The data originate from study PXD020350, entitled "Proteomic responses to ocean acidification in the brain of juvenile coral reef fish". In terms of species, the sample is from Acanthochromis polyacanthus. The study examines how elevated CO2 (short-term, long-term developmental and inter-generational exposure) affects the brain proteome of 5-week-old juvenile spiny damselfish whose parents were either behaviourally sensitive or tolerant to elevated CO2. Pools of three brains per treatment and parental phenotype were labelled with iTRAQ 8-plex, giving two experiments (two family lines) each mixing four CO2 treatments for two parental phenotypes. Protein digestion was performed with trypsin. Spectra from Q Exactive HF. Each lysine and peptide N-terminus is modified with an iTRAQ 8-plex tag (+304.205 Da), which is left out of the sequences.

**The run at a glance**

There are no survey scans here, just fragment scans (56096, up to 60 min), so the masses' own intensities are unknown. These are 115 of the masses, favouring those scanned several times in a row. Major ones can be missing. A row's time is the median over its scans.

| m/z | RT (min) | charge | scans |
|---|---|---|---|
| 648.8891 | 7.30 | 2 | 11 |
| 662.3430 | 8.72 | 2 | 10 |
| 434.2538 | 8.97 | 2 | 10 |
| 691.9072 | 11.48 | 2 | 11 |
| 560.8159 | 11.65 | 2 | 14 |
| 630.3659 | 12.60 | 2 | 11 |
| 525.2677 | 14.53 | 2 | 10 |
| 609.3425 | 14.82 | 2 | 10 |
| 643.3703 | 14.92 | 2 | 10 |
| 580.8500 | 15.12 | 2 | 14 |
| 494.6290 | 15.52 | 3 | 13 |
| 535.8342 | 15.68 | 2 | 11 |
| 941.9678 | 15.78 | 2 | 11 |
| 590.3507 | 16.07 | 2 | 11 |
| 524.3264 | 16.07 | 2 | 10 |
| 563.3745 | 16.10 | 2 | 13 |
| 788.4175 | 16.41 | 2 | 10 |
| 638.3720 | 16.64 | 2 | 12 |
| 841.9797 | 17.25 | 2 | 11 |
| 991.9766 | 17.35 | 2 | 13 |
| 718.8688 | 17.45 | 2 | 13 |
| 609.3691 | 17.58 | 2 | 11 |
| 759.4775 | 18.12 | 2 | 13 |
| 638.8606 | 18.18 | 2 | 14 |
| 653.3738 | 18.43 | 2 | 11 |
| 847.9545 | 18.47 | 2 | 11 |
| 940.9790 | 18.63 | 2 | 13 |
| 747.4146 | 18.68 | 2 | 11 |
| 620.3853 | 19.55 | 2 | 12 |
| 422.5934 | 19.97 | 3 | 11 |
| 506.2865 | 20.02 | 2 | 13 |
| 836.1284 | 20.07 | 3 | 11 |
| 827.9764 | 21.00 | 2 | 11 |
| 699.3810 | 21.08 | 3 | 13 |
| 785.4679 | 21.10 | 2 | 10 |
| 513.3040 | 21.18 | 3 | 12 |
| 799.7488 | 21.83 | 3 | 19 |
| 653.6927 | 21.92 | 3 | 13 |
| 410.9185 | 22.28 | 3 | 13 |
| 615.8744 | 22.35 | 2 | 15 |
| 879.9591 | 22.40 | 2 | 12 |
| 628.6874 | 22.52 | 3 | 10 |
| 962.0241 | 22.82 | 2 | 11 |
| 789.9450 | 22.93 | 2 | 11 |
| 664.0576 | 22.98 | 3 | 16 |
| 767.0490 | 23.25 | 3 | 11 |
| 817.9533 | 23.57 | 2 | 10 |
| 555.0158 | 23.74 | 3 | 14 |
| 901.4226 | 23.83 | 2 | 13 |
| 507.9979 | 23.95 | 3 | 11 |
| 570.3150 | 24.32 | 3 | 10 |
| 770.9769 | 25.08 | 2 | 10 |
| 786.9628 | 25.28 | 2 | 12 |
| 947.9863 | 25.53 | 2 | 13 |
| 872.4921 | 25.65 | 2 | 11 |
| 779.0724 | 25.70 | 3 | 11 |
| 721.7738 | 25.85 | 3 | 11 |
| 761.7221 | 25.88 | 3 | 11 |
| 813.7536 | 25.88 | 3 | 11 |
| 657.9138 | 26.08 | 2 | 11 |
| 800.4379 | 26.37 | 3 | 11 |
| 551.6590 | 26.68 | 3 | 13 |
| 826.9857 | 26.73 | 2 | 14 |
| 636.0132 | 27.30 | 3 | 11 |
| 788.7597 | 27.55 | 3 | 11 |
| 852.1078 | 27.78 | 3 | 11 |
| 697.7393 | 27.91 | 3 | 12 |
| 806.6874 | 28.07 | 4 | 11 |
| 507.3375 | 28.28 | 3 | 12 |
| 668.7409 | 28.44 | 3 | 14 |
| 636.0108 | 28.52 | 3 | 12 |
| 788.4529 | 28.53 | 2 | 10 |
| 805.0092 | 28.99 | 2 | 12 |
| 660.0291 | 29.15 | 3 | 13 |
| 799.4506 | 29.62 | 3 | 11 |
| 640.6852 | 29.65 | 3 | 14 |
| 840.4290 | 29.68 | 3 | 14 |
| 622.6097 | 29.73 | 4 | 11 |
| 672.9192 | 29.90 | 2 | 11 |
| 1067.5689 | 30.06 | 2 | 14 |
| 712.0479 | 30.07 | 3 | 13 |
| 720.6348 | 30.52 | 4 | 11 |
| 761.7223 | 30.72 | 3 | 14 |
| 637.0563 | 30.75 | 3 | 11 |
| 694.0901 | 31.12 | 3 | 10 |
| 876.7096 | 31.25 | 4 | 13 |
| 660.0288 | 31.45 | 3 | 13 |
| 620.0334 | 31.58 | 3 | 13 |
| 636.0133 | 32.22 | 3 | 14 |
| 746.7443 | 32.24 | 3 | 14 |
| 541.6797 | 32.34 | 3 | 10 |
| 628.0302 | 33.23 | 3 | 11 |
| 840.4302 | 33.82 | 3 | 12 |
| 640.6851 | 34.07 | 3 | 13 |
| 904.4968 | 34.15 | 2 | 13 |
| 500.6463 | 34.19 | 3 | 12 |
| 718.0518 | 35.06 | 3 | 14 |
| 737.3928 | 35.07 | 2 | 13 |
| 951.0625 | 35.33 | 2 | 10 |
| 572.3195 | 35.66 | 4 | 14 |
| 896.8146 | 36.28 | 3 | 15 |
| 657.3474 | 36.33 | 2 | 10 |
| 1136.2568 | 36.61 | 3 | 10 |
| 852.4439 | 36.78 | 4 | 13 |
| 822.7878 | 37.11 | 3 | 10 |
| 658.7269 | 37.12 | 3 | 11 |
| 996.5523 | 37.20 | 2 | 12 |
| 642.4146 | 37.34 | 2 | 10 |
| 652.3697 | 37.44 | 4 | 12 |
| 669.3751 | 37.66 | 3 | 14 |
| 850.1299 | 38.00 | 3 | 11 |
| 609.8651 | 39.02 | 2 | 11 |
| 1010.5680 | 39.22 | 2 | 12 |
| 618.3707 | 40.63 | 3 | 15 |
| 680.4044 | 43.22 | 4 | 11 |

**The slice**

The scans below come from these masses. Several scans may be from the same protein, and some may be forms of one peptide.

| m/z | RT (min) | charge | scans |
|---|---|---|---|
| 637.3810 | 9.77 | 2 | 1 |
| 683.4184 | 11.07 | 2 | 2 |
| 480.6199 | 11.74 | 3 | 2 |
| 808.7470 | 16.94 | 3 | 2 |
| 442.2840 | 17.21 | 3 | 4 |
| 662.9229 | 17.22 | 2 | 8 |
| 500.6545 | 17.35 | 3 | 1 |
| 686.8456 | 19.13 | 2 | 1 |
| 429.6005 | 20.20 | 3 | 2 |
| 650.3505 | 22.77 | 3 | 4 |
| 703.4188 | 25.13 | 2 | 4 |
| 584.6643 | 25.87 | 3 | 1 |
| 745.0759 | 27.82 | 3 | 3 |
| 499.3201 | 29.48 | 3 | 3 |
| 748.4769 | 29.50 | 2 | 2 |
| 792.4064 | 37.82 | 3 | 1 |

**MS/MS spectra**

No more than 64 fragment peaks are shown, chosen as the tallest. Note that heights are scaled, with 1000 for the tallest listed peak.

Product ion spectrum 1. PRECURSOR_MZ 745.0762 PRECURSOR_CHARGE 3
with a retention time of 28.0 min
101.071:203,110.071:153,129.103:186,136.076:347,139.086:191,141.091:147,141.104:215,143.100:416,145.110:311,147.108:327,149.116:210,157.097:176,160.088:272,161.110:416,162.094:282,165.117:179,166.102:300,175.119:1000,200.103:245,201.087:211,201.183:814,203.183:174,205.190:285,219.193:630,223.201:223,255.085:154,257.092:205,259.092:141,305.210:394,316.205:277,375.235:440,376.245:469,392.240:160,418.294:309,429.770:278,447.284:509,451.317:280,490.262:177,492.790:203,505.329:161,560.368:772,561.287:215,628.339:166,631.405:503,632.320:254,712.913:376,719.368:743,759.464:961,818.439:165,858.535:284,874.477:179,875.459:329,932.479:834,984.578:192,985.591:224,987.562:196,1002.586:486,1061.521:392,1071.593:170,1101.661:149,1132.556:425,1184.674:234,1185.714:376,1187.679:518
Leading candidate: AAIAQVSGVAEGGVSAADVTR
Reliability: almost certain, 99%
Source protein: Ubiquinol-cytochrome c reductase core protein 2a (A0A3Q1FGR6)
Marked peaks: y1 at 175.12, y3 at 375.24, y4 at 490.26, y7 at 719.37, y8 at 818.44, y9 at 875.46, y10 at 932.48, y11 at 1061.52, y12 at 1132.56, b1 at 376.25, b2 at 447.28, b3 at 560.37, b4 at 631.41, b5 at 759.46, b6 at 858.54, b8 at 1002.59, b9 at 1101.66, b8-H2O at 984.58, int. GV-CO at 129.10, int. GV at 157.10, int. AQ at 200.10, int. AE at 201.09, immonium Q at 101.07, intact tag at 305.21

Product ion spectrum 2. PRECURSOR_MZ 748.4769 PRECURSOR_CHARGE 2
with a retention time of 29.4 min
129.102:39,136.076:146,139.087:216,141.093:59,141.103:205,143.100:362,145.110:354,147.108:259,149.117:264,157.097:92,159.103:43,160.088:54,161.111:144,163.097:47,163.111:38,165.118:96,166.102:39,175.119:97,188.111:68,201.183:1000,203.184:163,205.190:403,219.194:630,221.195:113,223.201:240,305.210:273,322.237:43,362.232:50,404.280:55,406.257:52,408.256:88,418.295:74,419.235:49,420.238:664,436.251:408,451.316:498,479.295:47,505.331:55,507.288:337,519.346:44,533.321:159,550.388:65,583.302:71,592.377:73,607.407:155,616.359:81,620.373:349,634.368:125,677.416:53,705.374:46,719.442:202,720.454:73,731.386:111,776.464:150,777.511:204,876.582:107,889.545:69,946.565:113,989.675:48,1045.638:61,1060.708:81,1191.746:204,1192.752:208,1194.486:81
Leading candidate: MALVGLGVK
Reliability: almost certain, 99%
Source protein: Ubiquinol-cytochrome c reductase core protein 2a (A0A3Q1FGR6)
Marked peaks: y1 at 451.32, y2 at 550.39, y3 at 607.41, y5 at 777.51, y6 at 876.58, y7 at 989.68, y8 at 1060.71, b1 at 436.25, b2 at 507.29, b3 at 620.37, b4 at 719.44, b5 at 776.46, b6 at 889.55, b7 at 946.57, b8 at 1045.64, a1 at 408.26, a2 at 479.30, a3 at 592.38, intact tag at 305.21

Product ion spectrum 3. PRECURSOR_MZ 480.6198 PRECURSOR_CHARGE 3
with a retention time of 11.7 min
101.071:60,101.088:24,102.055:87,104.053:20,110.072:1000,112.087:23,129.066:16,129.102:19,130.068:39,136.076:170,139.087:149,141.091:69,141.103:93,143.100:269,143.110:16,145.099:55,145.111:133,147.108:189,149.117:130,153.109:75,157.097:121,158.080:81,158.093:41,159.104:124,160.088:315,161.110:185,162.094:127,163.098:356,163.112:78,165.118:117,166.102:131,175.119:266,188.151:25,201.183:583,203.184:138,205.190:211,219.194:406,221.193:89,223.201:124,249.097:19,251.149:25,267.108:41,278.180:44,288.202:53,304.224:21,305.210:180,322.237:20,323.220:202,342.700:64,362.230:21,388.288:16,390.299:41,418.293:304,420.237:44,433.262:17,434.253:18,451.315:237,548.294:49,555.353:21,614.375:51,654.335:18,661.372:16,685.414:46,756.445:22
Leading candidate: LHEAAYK
Reliability: almost certain, 99%
Source protein: Ubiquinol-cytochrome c reductase core protein 2a (A0A3Q1FGR6)
Marked peaks: y1 at 451.32, y2 at 614.38, y3 at 685.41, y4 at 756.45, b1 at 418.29, b2 at 555.35, b2^2 at 278.18, b3^2 at 342.70, a1 at 390.30, immonium E at 102.06, immonium H at 110.07, immonium Y at 136.08, intact tag at 305.21

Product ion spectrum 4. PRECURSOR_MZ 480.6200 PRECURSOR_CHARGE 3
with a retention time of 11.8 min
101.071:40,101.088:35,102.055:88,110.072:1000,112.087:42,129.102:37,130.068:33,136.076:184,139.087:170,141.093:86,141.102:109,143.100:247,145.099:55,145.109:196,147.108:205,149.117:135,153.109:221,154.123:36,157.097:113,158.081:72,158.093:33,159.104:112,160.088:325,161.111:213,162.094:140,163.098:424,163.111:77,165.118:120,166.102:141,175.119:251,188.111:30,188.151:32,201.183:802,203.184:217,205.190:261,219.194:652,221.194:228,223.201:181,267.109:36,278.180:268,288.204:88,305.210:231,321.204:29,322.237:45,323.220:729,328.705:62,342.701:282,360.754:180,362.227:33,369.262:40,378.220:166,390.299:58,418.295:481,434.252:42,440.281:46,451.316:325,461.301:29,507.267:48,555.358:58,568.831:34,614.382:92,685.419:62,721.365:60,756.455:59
The same precursor as scan 3 and at about the same time. The peaks in common include scan 3's b1, b2, b2^2, b3^2, y1, y2, y3 and y4.
Leading candidate: LHEAAYK
Reliability: almost certain, 99%
Source protein: Ubiquinol-cytochrome c reductase core protein 2a (A0A3Q1FGR6)
Marked peaks: y1 at 451.32, y2 at 614.38, y3 at 685.42, y4 at 756.46, b1 at 418.30, b2 at 555.36, b2^2 at 278.18, b3^2 at 342.70, b4^2 at 378.22, y5-H2O^2 at 434.25, a1 at 390.30, immonium E at 102.06, immonium H at 110.07, immonium Y at 136.08, intact tag at 305.21

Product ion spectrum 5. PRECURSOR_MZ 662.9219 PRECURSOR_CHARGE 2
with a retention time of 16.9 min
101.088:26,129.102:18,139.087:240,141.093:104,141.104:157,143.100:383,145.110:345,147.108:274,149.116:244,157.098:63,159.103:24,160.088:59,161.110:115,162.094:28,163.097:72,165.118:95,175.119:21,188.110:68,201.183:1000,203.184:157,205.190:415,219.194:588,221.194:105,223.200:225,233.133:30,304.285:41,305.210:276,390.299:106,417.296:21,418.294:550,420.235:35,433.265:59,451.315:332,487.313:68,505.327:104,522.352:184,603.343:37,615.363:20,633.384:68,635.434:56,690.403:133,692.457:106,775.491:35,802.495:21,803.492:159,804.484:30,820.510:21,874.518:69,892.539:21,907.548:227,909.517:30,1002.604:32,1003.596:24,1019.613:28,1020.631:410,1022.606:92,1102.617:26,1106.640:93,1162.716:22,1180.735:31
Leading candidate: LSQGIAK
Reliability: almost certain, 99%
Source protein: Ubiquinol-cytochrome c reductase core protein 2a (A0A3Q1FGR6)
Marked peaks: y1 at 451.32, y2 at 522.35, y3 at 635.43, y4 at 692.46, y5 at 820.51, y6 at 907.55, b1 at 418.29, b2 at 505.33, b3 at 633.38, b4 at 690.40, b5 at 803.49, b6 at 874.52, b2-H2O at 487.31, a1 at 390.30, a5 at 775.49, intact tag at 305.21

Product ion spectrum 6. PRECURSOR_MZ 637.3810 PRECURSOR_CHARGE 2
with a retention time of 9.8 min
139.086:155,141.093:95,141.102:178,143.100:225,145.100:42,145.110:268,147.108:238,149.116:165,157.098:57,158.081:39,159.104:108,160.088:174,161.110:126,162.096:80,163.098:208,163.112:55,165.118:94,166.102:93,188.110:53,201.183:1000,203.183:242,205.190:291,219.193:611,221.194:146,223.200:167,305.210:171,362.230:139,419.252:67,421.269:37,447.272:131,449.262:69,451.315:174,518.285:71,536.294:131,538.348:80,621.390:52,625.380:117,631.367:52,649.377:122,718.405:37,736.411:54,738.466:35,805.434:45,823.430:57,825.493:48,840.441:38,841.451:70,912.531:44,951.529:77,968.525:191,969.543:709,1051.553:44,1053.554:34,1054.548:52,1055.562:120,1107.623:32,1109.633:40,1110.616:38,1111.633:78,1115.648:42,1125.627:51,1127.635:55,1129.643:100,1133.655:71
Leading candidate: GSSISSK
Reliability: almost certain, 99%
Source protein: Ubiquinol-cytochrome c reductase core protein 2a (A0A3Q1FGR6)
Marked peaks: y1 at 451.32, y2 at 538.35, y3 at 625.38, y4 at 738.47, y5 at 825.49, y6 at 912.53, b1 at 362.23, b2 at 449.26, b3 at 536.29, b4 at 649.38, b5 at 736.41, b6 at 823.43, b3-H2O at 518.29, b4-H2O at 631.37, b5-H2O at 718.41, b6-H2O at 805.43, a2 at 421.27, intact tag at 305.21

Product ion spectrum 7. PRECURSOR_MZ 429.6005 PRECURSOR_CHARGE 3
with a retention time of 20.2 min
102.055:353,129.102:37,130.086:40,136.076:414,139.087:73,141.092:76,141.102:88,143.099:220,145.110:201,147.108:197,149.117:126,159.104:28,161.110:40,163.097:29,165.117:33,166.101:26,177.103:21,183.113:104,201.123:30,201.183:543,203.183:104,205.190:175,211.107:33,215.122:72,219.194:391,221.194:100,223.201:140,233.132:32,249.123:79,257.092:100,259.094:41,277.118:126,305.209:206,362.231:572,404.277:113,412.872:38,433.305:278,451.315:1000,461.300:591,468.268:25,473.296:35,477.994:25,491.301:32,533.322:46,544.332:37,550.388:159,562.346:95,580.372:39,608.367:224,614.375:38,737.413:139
Leading candidate: unidentified

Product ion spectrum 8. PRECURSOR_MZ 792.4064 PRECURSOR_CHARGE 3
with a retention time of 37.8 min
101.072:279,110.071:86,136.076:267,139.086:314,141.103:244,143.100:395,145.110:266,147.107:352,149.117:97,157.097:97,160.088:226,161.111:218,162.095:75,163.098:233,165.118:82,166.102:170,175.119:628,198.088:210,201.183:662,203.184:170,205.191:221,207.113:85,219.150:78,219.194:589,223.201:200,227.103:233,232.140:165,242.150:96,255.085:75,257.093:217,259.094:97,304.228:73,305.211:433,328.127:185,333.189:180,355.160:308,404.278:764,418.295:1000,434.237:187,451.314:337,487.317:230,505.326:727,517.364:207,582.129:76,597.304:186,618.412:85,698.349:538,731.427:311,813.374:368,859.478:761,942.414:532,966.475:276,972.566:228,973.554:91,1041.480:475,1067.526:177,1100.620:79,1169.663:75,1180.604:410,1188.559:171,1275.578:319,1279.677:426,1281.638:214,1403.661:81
Leading candidate: ISPEQLQSFVEDTYTTGR
Reliability: almost certain, 99%
Source protein: Ubiquinol-cytochrome c reductase core protein 2a (A0A3Q1FGR6)
Marked peaks: y1 at 175.12, y2 at 232.14, y3 at 333.19, y4 at 434.24, y5 at 597.30, y6 at 698.35, y7 at 813.37, y8 at 942.41, y9 at 1041.48, y10 at 1188.56, y11 at 1275.58, y12 at 1403.66, b1 at 418.30, b2 at 505.33, b4 at 731.43, b5 at 859.48, b6 at 972.57, b7 at 1100.62, b2-H2O at 487.32, b8-H2O at 1169.66, int. PE at 227.10, int. QL at 242.15, int. PEQ at 355.16, immonium Q at 101.07, immonium Y at 136.08, intact tag at 305.21

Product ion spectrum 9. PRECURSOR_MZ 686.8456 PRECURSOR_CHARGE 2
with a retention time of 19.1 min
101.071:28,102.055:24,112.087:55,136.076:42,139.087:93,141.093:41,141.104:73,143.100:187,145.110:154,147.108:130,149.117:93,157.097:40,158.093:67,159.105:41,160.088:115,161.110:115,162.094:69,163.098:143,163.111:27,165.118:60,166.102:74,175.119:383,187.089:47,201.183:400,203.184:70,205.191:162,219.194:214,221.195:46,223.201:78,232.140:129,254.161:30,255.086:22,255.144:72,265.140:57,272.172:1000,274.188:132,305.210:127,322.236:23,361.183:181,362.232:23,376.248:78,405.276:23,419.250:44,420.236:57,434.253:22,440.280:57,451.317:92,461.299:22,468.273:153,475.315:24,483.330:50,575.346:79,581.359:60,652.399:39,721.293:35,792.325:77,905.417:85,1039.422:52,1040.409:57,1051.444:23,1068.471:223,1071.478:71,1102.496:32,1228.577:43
Leading candidate: YLAMNDEGR
Reliability: almost certain, 99%
Source protein: Fibroblast growth factor (A0A3Q1GCH3)
Marked peaks: y1 at 175.12, y2 at 232.14, y3 at 361.18, y6 at 721.29, y7 at 792.33, y8 at 905.42, b1 at 468.27, b2 at 581.36, b3 at 652.40, y1-NH3 at 158.09, a1 at 440.28, immonium E at 102.06, immonium R-NH3 at 112.09, immonium Y at 136.08, intact tag at 305.21

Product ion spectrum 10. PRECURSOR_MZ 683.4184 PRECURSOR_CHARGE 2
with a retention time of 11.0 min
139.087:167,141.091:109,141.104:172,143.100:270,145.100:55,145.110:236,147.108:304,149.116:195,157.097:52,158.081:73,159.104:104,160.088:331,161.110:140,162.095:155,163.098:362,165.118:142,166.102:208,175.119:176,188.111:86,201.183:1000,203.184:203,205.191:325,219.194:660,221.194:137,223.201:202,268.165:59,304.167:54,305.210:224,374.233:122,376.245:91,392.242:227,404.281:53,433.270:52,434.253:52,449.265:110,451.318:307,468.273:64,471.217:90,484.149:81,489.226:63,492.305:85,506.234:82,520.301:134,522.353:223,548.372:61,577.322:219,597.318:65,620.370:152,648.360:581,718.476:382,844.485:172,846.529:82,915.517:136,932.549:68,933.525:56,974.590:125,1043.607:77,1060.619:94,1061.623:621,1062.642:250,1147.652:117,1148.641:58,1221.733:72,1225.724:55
Leading candidate: SGAGAPVAK
Reliability: almost certain, 99%
Source protein: Ubiquinol-cytochrome c reductase core protein 2a (A0A3Q1FGR6)
Marked peaks: y1 at 451.32, y2 at 522.35, y4 at 718.48, y6 at 846.53, y8 at 974.59, b1 at 392.24, b2 at 449.27, b3 at 520.30, b4 at 577.32, b5 at 648.36, b7 at 844.49, b8 at 915.52, a3 at 492.31, int. APV at 268.17, intact tag at 305.21

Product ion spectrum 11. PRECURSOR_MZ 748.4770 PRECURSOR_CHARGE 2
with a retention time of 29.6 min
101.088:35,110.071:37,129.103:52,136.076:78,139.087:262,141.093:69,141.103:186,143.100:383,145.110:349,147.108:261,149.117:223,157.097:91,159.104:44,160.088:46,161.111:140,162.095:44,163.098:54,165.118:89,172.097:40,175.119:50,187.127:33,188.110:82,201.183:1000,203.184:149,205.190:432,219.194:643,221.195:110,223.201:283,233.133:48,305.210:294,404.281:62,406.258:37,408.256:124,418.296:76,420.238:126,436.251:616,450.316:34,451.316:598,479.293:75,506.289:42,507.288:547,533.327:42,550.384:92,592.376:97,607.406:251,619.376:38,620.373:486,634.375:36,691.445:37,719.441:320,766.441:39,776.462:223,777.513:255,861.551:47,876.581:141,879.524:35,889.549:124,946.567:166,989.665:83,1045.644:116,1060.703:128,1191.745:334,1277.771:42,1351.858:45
The same precursor as scan 2 and at about the same time. Shared peaks include that scan's b8, y1, y2, y3, y5, y6, y7 and y8.
Leading candidate: MALVGLGVK
Reliability: almost certain, 99%
Source protein: Ubiquinol-cytochrome c reductase core protein 2a (A0A3Q1FGR6)
Marked peaks: y1 at 451.32, y2 at 550.38, y3 at 607.41, y5 at 777.51, y6 at 876.58, y7 at 989.67, y8 at 1060.70, b1 at 436.25, b2 at 507.29, b3 at 620.37, b4 at 719.44, b5 at 776.46, b6 at 889.55, b7 at 946.57, b8 at 1045.64, a1 at 408.26, a2 at 479.29, a3 at 592.38, a4 at 691.45, a6 at 861.55, intact tag at 305.21

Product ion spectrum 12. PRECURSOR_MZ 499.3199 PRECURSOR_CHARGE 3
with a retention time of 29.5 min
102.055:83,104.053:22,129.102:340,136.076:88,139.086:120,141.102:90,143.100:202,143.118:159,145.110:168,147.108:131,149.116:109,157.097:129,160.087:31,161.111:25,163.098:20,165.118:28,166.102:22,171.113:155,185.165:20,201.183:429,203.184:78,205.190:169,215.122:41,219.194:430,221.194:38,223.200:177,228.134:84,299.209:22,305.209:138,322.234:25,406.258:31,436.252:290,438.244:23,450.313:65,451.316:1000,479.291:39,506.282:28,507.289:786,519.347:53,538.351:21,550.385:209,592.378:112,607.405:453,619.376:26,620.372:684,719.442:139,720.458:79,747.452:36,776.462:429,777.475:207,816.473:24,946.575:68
The same neutral mass as scan 2, at another charge and at about the same time. The peaks in common include that scan's b2, b3, b4, b5, b7, y1, y2 and y3.
Leading candidate: MALVGLGVK
Reliability: almost certain, 99%
Source protein: Ubiquinol-cytochrome c reductase core protein 2a (A0A3Q1FGR6)
Marked peaks: y1 at 451.32, y2 at 550.39, y3 at 607.41, b1 at 436.25, b2 at 507.29, b3 at 620.37, b4 at 719.44, b5 at 776.46, b7 at 946.58, a2 at 479.29, a3 at 592.38, int. VG-CO at 129.10, int. GL-CO at 143.12, int. VG at 157.10, int. GL at 171.11, int. GLG at 228.13, immonium M at 104.05

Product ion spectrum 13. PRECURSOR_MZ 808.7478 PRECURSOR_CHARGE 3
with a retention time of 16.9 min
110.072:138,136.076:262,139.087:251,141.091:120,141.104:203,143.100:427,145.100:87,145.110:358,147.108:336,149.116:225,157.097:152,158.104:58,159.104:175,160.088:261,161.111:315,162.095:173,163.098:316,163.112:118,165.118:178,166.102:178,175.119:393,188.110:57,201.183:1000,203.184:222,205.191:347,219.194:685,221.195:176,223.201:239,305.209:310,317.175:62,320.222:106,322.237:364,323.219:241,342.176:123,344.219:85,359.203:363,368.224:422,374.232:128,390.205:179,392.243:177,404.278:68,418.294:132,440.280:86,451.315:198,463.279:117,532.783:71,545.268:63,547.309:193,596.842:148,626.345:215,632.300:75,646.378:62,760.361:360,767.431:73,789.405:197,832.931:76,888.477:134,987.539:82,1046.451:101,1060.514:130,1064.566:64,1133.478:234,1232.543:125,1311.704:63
Leading candidate: unassigned

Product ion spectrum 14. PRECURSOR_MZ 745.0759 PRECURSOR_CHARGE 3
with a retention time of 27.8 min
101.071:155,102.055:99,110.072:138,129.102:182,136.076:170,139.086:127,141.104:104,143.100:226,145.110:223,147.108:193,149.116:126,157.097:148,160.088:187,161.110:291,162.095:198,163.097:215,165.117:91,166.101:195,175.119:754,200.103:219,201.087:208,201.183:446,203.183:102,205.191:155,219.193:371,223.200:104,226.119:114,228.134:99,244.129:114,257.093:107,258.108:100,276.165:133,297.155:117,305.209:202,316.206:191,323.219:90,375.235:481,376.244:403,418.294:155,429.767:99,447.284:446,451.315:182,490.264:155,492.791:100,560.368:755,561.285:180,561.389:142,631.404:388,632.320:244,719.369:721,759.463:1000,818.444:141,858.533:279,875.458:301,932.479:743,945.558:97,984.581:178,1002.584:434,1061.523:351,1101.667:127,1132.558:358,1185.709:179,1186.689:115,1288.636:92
Same precursor as scan 1 and at about the same time. The peaks in common include scan 1's y3, y4, y7, y8, y9, y10, y11 and y12.
Leading candidate: AAIAQVSGVAEGGVSAADVTR
Reliability: almost certain, 99%
Source protein: Ubiquinol-cytochrome c reductase core protein 2a (A0A3Q1FGR6)
Marked peaks: y1 at 175.12, y2 at 276.17, y3 at 375.24, y4 at 490.26, y7 at 719.37, y8 at 818.44, y9 at 875.46, y10 at 932.48, y11 at 1061.52, y12 at 1132.56, y14 at 1288.64, b1 at 376.24, b2 at 447.28, b3 at 560.37, b4 at 631.40, b5 at 759.46, b6 at 858.53, b7 at 945.56, b8 at 1002.58, b9 at 1101.67, b8-H2O at 984.58, int. GV-CO at 129.10, int. GV at 157.10, int. AQ at 200.10, int. AE at 201.09, int. VSG-H2O at 226.12, int. QV at 228.13, int. VSG at 244.13, int. AEG at 258.11, immonium Q at 101.07, immonium E at 102.06, intact tag at 305.21

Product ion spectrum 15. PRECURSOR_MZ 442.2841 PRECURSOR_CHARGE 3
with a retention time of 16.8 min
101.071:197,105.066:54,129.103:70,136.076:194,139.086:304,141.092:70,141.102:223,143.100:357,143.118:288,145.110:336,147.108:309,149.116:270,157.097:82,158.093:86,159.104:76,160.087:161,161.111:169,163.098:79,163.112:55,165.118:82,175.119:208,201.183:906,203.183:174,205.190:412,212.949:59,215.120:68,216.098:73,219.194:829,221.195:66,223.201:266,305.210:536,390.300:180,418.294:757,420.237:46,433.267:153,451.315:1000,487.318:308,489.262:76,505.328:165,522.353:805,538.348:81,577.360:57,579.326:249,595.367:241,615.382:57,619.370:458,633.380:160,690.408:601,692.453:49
The same neutral mass as scan 5, at another charge and at about the same time. Recurring here: scan 5's b1, b2, b3, b4, y1, y2 and y4.
Leading candidate: LSQGIAK
Reliability: almost certain, 98%
Source protein: Ubiquinol-cytochrome c reductase core protein 2a (A0A3Q1FGR6)
Marked peaks: y1 at 451.32, y2 at 522.35, y4 at 692.45, b1 at 418.29, b2 at 505.33, b3 at 633.38, b4 at 690.41, b2-H2O at 487.32, b3-H2O at 615.38, a1 at 390.30, immonium Q at 101.07, intact tag at 305.21

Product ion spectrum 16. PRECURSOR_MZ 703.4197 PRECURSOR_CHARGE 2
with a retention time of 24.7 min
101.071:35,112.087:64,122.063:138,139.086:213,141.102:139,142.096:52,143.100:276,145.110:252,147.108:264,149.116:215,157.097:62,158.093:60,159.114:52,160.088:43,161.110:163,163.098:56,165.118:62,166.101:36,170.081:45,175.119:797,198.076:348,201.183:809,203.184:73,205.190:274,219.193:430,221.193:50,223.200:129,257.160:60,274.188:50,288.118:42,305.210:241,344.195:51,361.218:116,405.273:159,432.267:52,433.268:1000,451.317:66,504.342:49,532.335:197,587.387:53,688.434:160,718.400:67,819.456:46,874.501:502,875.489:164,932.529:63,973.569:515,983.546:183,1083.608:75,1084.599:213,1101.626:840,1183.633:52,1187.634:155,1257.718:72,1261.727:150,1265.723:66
Leading candidate: QVGETLLSVR
Reliability: almost certain, 99%
Source protein: Ubiquinol-cytochrome c reductase core protein 2a (A0A3Q1FGR6)
Marked peaks: y1 at 175.12, y2 at 274.19, y3 at 361.22, y5 at 587.39, y6 at 688.43, y8 at 874.50, y9 at 973.57, b1 at 433.27, b2 at 532.34, b4 at 718.40, b5 at 819.46, b6 at 932.53, y1-NH3 at 158.09, y2-NH3 at 257.16, y3-NH3 at 344.20, a1 at 405.27, a2 at 504.34, int. GET at 288.12, immonium Q at 101.07, immonium R-NH3 at 112.09, intact tag at 305.21

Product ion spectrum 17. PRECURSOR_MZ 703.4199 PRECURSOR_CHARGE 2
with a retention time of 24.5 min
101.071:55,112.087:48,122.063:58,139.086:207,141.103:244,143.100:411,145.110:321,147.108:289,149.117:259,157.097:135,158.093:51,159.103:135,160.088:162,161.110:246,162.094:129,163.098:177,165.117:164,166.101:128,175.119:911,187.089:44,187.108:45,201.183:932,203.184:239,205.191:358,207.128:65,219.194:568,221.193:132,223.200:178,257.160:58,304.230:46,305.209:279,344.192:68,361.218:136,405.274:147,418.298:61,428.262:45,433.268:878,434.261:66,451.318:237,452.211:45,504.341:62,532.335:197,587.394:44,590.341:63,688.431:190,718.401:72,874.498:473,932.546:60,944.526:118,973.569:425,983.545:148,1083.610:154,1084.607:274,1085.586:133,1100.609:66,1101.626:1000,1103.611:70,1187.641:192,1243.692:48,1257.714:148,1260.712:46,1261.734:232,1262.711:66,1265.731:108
Same precursor as scan 16 and at about the same time. Shared peaks include scan 16's b4, b6, y1, y3, y5, y6, y8 and y9.
Leading candidate: QVGETLLSVR
Reliability: almost certain, 99%
Source protein: Ubiquinol-cytochrome c reductase core protein 2a (A0A3Q1FGR6)
Marked peaks: y1 at 175.12, y3 at 361.22, y5 at 587.39, y6 at 688.43, y8 at 874.50, y9 at 973.57, b1 at 433.27, b2 at 532.34, b4 at 718.40, b6 at 932.55, y1-NH3 at 158.09, y2-NH3 at 257.16, y3-NH3 at 344.19, a1 at 405.27, a2 at 504.34, immonium Q at 101.07, immonium R-NH3 at 112.09, intact tag at 305.21

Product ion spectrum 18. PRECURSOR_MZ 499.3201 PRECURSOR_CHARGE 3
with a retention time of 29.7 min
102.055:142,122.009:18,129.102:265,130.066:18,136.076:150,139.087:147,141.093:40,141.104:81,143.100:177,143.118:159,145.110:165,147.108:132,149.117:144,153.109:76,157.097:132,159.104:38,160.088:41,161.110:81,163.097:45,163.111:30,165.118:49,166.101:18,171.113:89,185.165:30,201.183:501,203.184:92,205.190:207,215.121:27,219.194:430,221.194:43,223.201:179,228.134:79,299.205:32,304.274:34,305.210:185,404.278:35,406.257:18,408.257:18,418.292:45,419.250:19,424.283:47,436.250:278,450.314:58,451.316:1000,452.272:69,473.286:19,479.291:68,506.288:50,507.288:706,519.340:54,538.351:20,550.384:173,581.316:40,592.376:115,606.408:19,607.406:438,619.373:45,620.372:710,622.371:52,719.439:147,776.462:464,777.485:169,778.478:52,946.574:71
Same precursor as scan 12 and at about the same time. The peaks in common include scan 12's b2, b3, b4, b5, b7, y1, y2 and y3.
Leading candidate: MALVGLGVK
Reliability: almost certain, 99%
Source protein: Ubiquinol-cytochrome c reductase core protein 2a (A0A3Q1FGR6)
Marked peaks: y1 at 451.32, y2 at 550.38, y3 at 607.41, b1 at 436.25, b2 at 507.29, b3 at 620.37, b4 at 719.44, b5 at 776.46, b7 at 946.57, a1 at 408.26, a2 at 479.29, a3 at 592.38, int. VG-CO at 129.10, int. GL-CO at 143.12, int. VG at 157.10, int. GL at 171.11, int. GLG at 228.13, intact tag at 305.21

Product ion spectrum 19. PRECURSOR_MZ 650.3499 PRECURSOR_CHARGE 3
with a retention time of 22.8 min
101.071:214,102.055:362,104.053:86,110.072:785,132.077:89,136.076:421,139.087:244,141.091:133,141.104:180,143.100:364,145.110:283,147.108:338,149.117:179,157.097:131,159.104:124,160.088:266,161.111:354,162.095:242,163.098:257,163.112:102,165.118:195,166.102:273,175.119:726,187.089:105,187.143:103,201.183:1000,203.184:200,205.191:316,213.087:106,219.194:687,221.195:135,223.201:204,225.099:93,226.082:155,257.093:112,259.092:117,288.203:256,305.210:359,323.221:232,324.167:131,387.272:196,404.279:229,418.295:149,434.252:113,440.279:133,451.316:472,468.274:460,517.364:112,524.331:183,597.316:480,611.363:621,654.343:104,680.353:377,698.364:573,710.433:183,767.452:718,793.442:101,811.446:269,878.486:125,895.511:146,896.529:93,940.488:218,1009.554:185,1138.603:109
Leading candidate: YETLENQGVSHVLR
Reliability: almost certain, 99%
Source protein: Ubiquinol-cytochrome c reductase core protein 2a (A0A3Q1FGR6)
Marked peaks: y1 at 175.12, y2 at 288.20, y3 at 387.27, y4 at 524.33, y5 at 611.36, y6 at 710.43, y7 at 767.45, y8 at 895.51, y9 at 1009.55, y10 at 1138.60, b1 at 468.27, b2 at 597.32, b3 at 698.36, b4 at 811.45, b5 at 940.49, y8-NH3 at 878.49, b3-H2O at 680.35, b4-H2O at 793.44, a1 at 440.28, int. GV at 157.10, int. SH at 225.10, int. VSH at 324.17, immonium Q at 101.07, immonium E at 102.06, immonium H at 110.07, immonium Y at 136.08, intact tag at 305.21

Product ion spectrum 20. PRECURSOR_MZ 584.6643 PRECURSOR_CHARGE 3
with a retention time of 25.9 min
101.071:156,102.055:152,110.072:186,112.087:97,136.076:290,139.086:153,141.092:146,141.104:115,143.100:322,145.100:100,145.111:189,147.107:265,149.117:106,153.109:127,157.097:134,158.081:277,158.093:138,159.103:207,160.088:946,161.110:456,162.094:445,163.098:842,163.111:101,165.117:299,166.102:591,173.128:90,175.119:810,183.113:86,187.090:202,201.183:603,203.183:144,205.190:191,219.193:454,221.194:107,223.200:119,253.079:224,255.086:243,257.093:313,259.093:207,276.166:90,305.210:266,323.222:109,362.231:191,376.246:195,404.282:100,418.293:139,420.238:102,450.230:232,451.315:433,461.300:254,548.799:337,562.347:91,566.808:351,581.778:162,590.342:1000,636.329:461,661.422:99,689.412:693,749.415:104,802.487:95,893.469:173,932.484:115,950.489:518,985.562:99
Leading candidate: GVEVIGGSLSVTSSR
Reliability: almost certain, 99%
Source protein: Ubiquinol-cytochrome c reductase core protein 2a (A0A3Q1FGR6)
Marked peaks: y1 at 175.12, y4 at 450.23, y6 at 636.33, y7 at 749.42, y9 at 893.47, y10 at 950.49, b1 at 362.23, b2 at 461.30, b3 at 590.34, b4 at 689.41, b5 at 802.49, y1-NH3 at 158.09, y10-H2O at 932.48, b8-H2O at 985.56, a3 at 562.35, a4 at 661.42, immonium E at 102.06, immonium R-NH3 at 112.09, intact tag at 305.21

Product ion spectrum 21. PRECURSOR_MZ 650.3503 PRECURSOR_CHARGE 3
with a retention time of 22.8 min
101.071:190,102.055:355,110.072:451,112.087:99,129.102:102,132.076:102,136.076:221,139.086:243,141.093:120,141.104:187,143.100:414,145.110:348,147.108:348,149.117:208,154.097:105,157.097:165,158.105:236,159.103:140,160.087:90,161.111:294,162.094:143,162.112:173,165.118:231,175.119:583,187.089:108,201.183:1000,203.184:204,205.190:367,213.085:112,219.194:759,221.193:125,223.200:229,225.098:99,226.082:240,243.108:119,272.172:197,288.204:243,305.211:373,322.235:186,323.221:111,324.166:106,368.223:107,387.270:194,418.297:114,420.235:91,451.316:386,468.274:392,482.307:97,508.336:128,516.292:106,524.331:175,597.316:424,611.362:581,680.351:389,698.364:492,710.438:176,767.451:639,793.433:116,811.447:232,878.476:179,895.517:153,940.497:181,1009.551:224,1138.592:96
Same precursor as scan 19 and at about the same time. Shared peaks include that scan's y3, y4, y5, y6, y7, y8, y9 and y10.
Leading candidate: YETLENQGVSHVLR
Reliability: almost certain, 99%
Source protein: Ubiquinol-cytochrome c reductase core protein 2a (A0A3Q1FGR6)
Marked peaks: y1 at 175.12, y2 at 288.20, y3 at 387.27, y4 at 524.33, y5 at 611.36, y6 at 710.44, y7 at 767.45, y8 at 895.52, y9 at 1009.55, y10 at 1138.59, b1 at 468.27, b2 at 597.32, b3 at 698.36, b4 at 811.45, b5 at 940.50, y8-NH3 at 878.48, b3-H2O at 680.35, b4-H2O at 793.43, int. VSH at 324.17, immonium Q at 101.07, immonium E at 102.06, immonium H at 110.07, immonium R-NH3 at 112.09, immonium Y at 136.08, intact tag at 305.21

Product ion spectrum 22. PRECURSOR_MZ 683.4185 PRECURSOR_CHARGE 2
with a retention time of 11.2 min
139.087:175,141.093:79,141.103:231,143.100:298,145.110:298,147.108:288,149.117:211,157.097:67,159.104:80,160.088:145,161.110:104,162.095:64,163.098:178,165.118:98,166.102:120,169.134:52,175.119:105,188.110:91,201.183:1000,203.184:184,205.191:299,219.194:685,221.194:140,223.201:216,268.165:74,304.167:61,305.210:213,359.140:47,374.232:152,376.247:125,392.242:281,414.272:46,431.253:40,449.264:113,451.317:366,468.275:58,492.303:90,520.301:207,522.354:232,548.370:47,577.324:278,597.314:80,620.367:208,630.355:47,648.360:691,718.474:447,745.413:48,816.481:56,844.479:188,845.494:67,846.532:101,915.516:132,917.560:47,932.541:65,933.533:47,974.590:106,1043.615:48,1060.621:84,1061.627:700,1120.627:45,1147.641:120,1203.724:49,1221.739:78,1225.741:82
Same precursor as scan 10 and at about the same time. Shared peaks include that scan's b5, b7, b8, y1, y2, y4, y6 and y8.
Leading candidate: SGAGAPVAK
Reliability: almost certain, 99%
Source protein: Ubiquinol-cytochrome c reductase core protein 2a (A0A3Q1FGR6)
Marked peaks: y1 at 451.32, y2 at 522.35, y4 at 718.47, y6 at 846.53, y7 at 917.56, y8 at 974.59, b1 at 392.24, b2 at 449.26, b3 at 520.30, b4 at 577.32, b5 at 648.36, b6 at 745.41, b7 at 844.48, b8 at 915.52, b2-H2O at 431.25, b5-H2O at 630.36, a3 at 492.30, a5 at 620.37, a7 at 816.48, int. APV at 268.17, intact tag at 305.21

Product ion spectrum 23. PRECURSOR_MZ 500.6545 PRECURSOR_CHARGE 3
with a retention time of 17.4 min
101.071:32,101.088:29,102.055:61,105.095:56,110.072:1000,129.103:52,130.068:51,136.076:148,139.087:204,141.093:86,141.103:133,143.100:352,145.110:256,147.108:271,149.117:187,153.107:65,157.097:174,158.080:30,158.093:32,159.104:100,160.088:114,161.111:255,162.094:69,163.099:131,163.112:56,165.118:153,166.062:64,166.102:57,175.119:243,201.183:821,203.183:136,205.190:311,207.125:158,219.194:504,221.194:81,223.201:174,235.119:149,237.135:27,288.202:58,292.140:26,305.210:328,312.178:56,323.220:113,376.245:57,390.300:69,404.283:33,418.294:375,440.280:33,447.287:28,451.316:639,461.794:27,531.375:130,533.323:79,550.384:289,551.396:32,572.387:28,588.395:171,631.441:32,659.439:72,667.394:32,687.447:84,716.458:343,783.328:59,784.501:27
Leading candidate: ILGAGPHVK
Reliability: almost certain, 99%
Source protein: Ubiquinol-cytochrome c reductase core protein 2a (A0A3Q1FGR6)
Marked peaks: y1 at 451.32, y2 at 550.38, y3 at 687.45, y4 at 784.50, b1 at 418.29, b2 at 531.38, b3 at 588.40, b4 at 659.44, b5 at 716.46, y8-NH3^2 at 533.32, a1 at 390.30, a4 at 631.44, int. GPH at 292.14, immonium H at 110.07, intact tag at 305.21

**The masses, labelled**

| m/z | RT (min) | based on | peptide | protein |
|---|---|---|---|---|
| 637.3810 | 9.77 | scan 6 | GSSISSK | Ubiquinol-cytochrome c reductase core protein 2a (A0A3Q1FGR6) |
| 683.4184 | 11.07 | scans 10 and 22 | SGAGAPVAK | Ubiquinol-cytochrome c reductase core protein 2a (A0A3Q1FGR6) |
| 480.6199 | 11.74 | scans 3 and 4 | LHEAAYK | Ubiquinol-cytochrome c reductase core protein 2a (A0A3Q1FGR6) |
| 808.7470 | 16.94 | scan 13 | unassigned | - |
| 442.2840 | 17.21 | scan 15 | LSQGIAK | Ubiquinol-cytochrome c reductase core protein 2a (A0A3Q1FGR6) |
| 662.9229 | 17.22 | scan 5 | LSQGIAK | Ubiquinol-cytochrome c reductase core protein 2a (A0A3Q1FGR6) |
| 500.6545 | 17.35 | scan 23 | ILGAGPHVK | Ubiquinol-cytochrome c reductase core protein 2a (A0A3Q1FGR6) |
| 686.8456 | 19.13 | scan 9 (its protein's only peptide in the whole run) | YLAMNDEGR | Fibroblast growth factor (A0A3Q1GCH3) (rests on one peptide) |
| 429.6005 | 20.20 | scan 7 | unassigned | - |
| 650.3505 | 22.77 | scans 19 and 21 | YETLENQGVSHVLR | Ubiquinol-cytochrome c reductase core protein 2a (A0A3Q1FGR6) |
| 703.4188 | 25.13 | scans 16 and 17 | QVGETLLSVR | Ubiquinol-cytochrome c reductase core protein 2a (A0A3Q1FGR6) |
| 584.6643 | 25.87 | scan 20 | GVEVIGGSLSVTSSR | Ubiquinol-cytochrome c reductase core protein 2a (A0A3Q1FGR6) |
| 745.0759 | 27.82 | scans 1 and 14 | AAIAQVSGVAEGGVSAADVTR | Ubiquinol-cytochrome c reductase core protein 2a (A0A3Q1FGR6) |
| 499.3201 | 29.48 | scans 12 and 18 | MALVGLGVK | Ubiquinol-cytochrome c reductase core protein 2a (A0A3Q1FGR6) |
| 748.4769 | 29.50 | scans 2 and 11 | MALVGLGVK | Ubiquinol-cytochrome c reductase core protein 2a (A0A3Q1FGR6) |
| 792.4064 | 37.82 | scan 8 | ISPEQLQSFVEDTYTTGR | Ubiquinol-cytochrome c reductase core protein 2a (A0A3Q1FGR6) |

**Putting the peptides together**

- Scans 1, 2, 3, 4, 5, 6, 8, 10, 11, 12, 14, 15, 16, 17, 18, 19, 20, 21, 22 and 23: 11 peptides of Ubiquinol-cytochrome c reductase core protein 2a (A0A3Q1FGR6). These scans cover residues 77-90, 108-122, 183-189, 206-232, 238-256, 298-306, 308-321 and 359-379 of its 459 residues.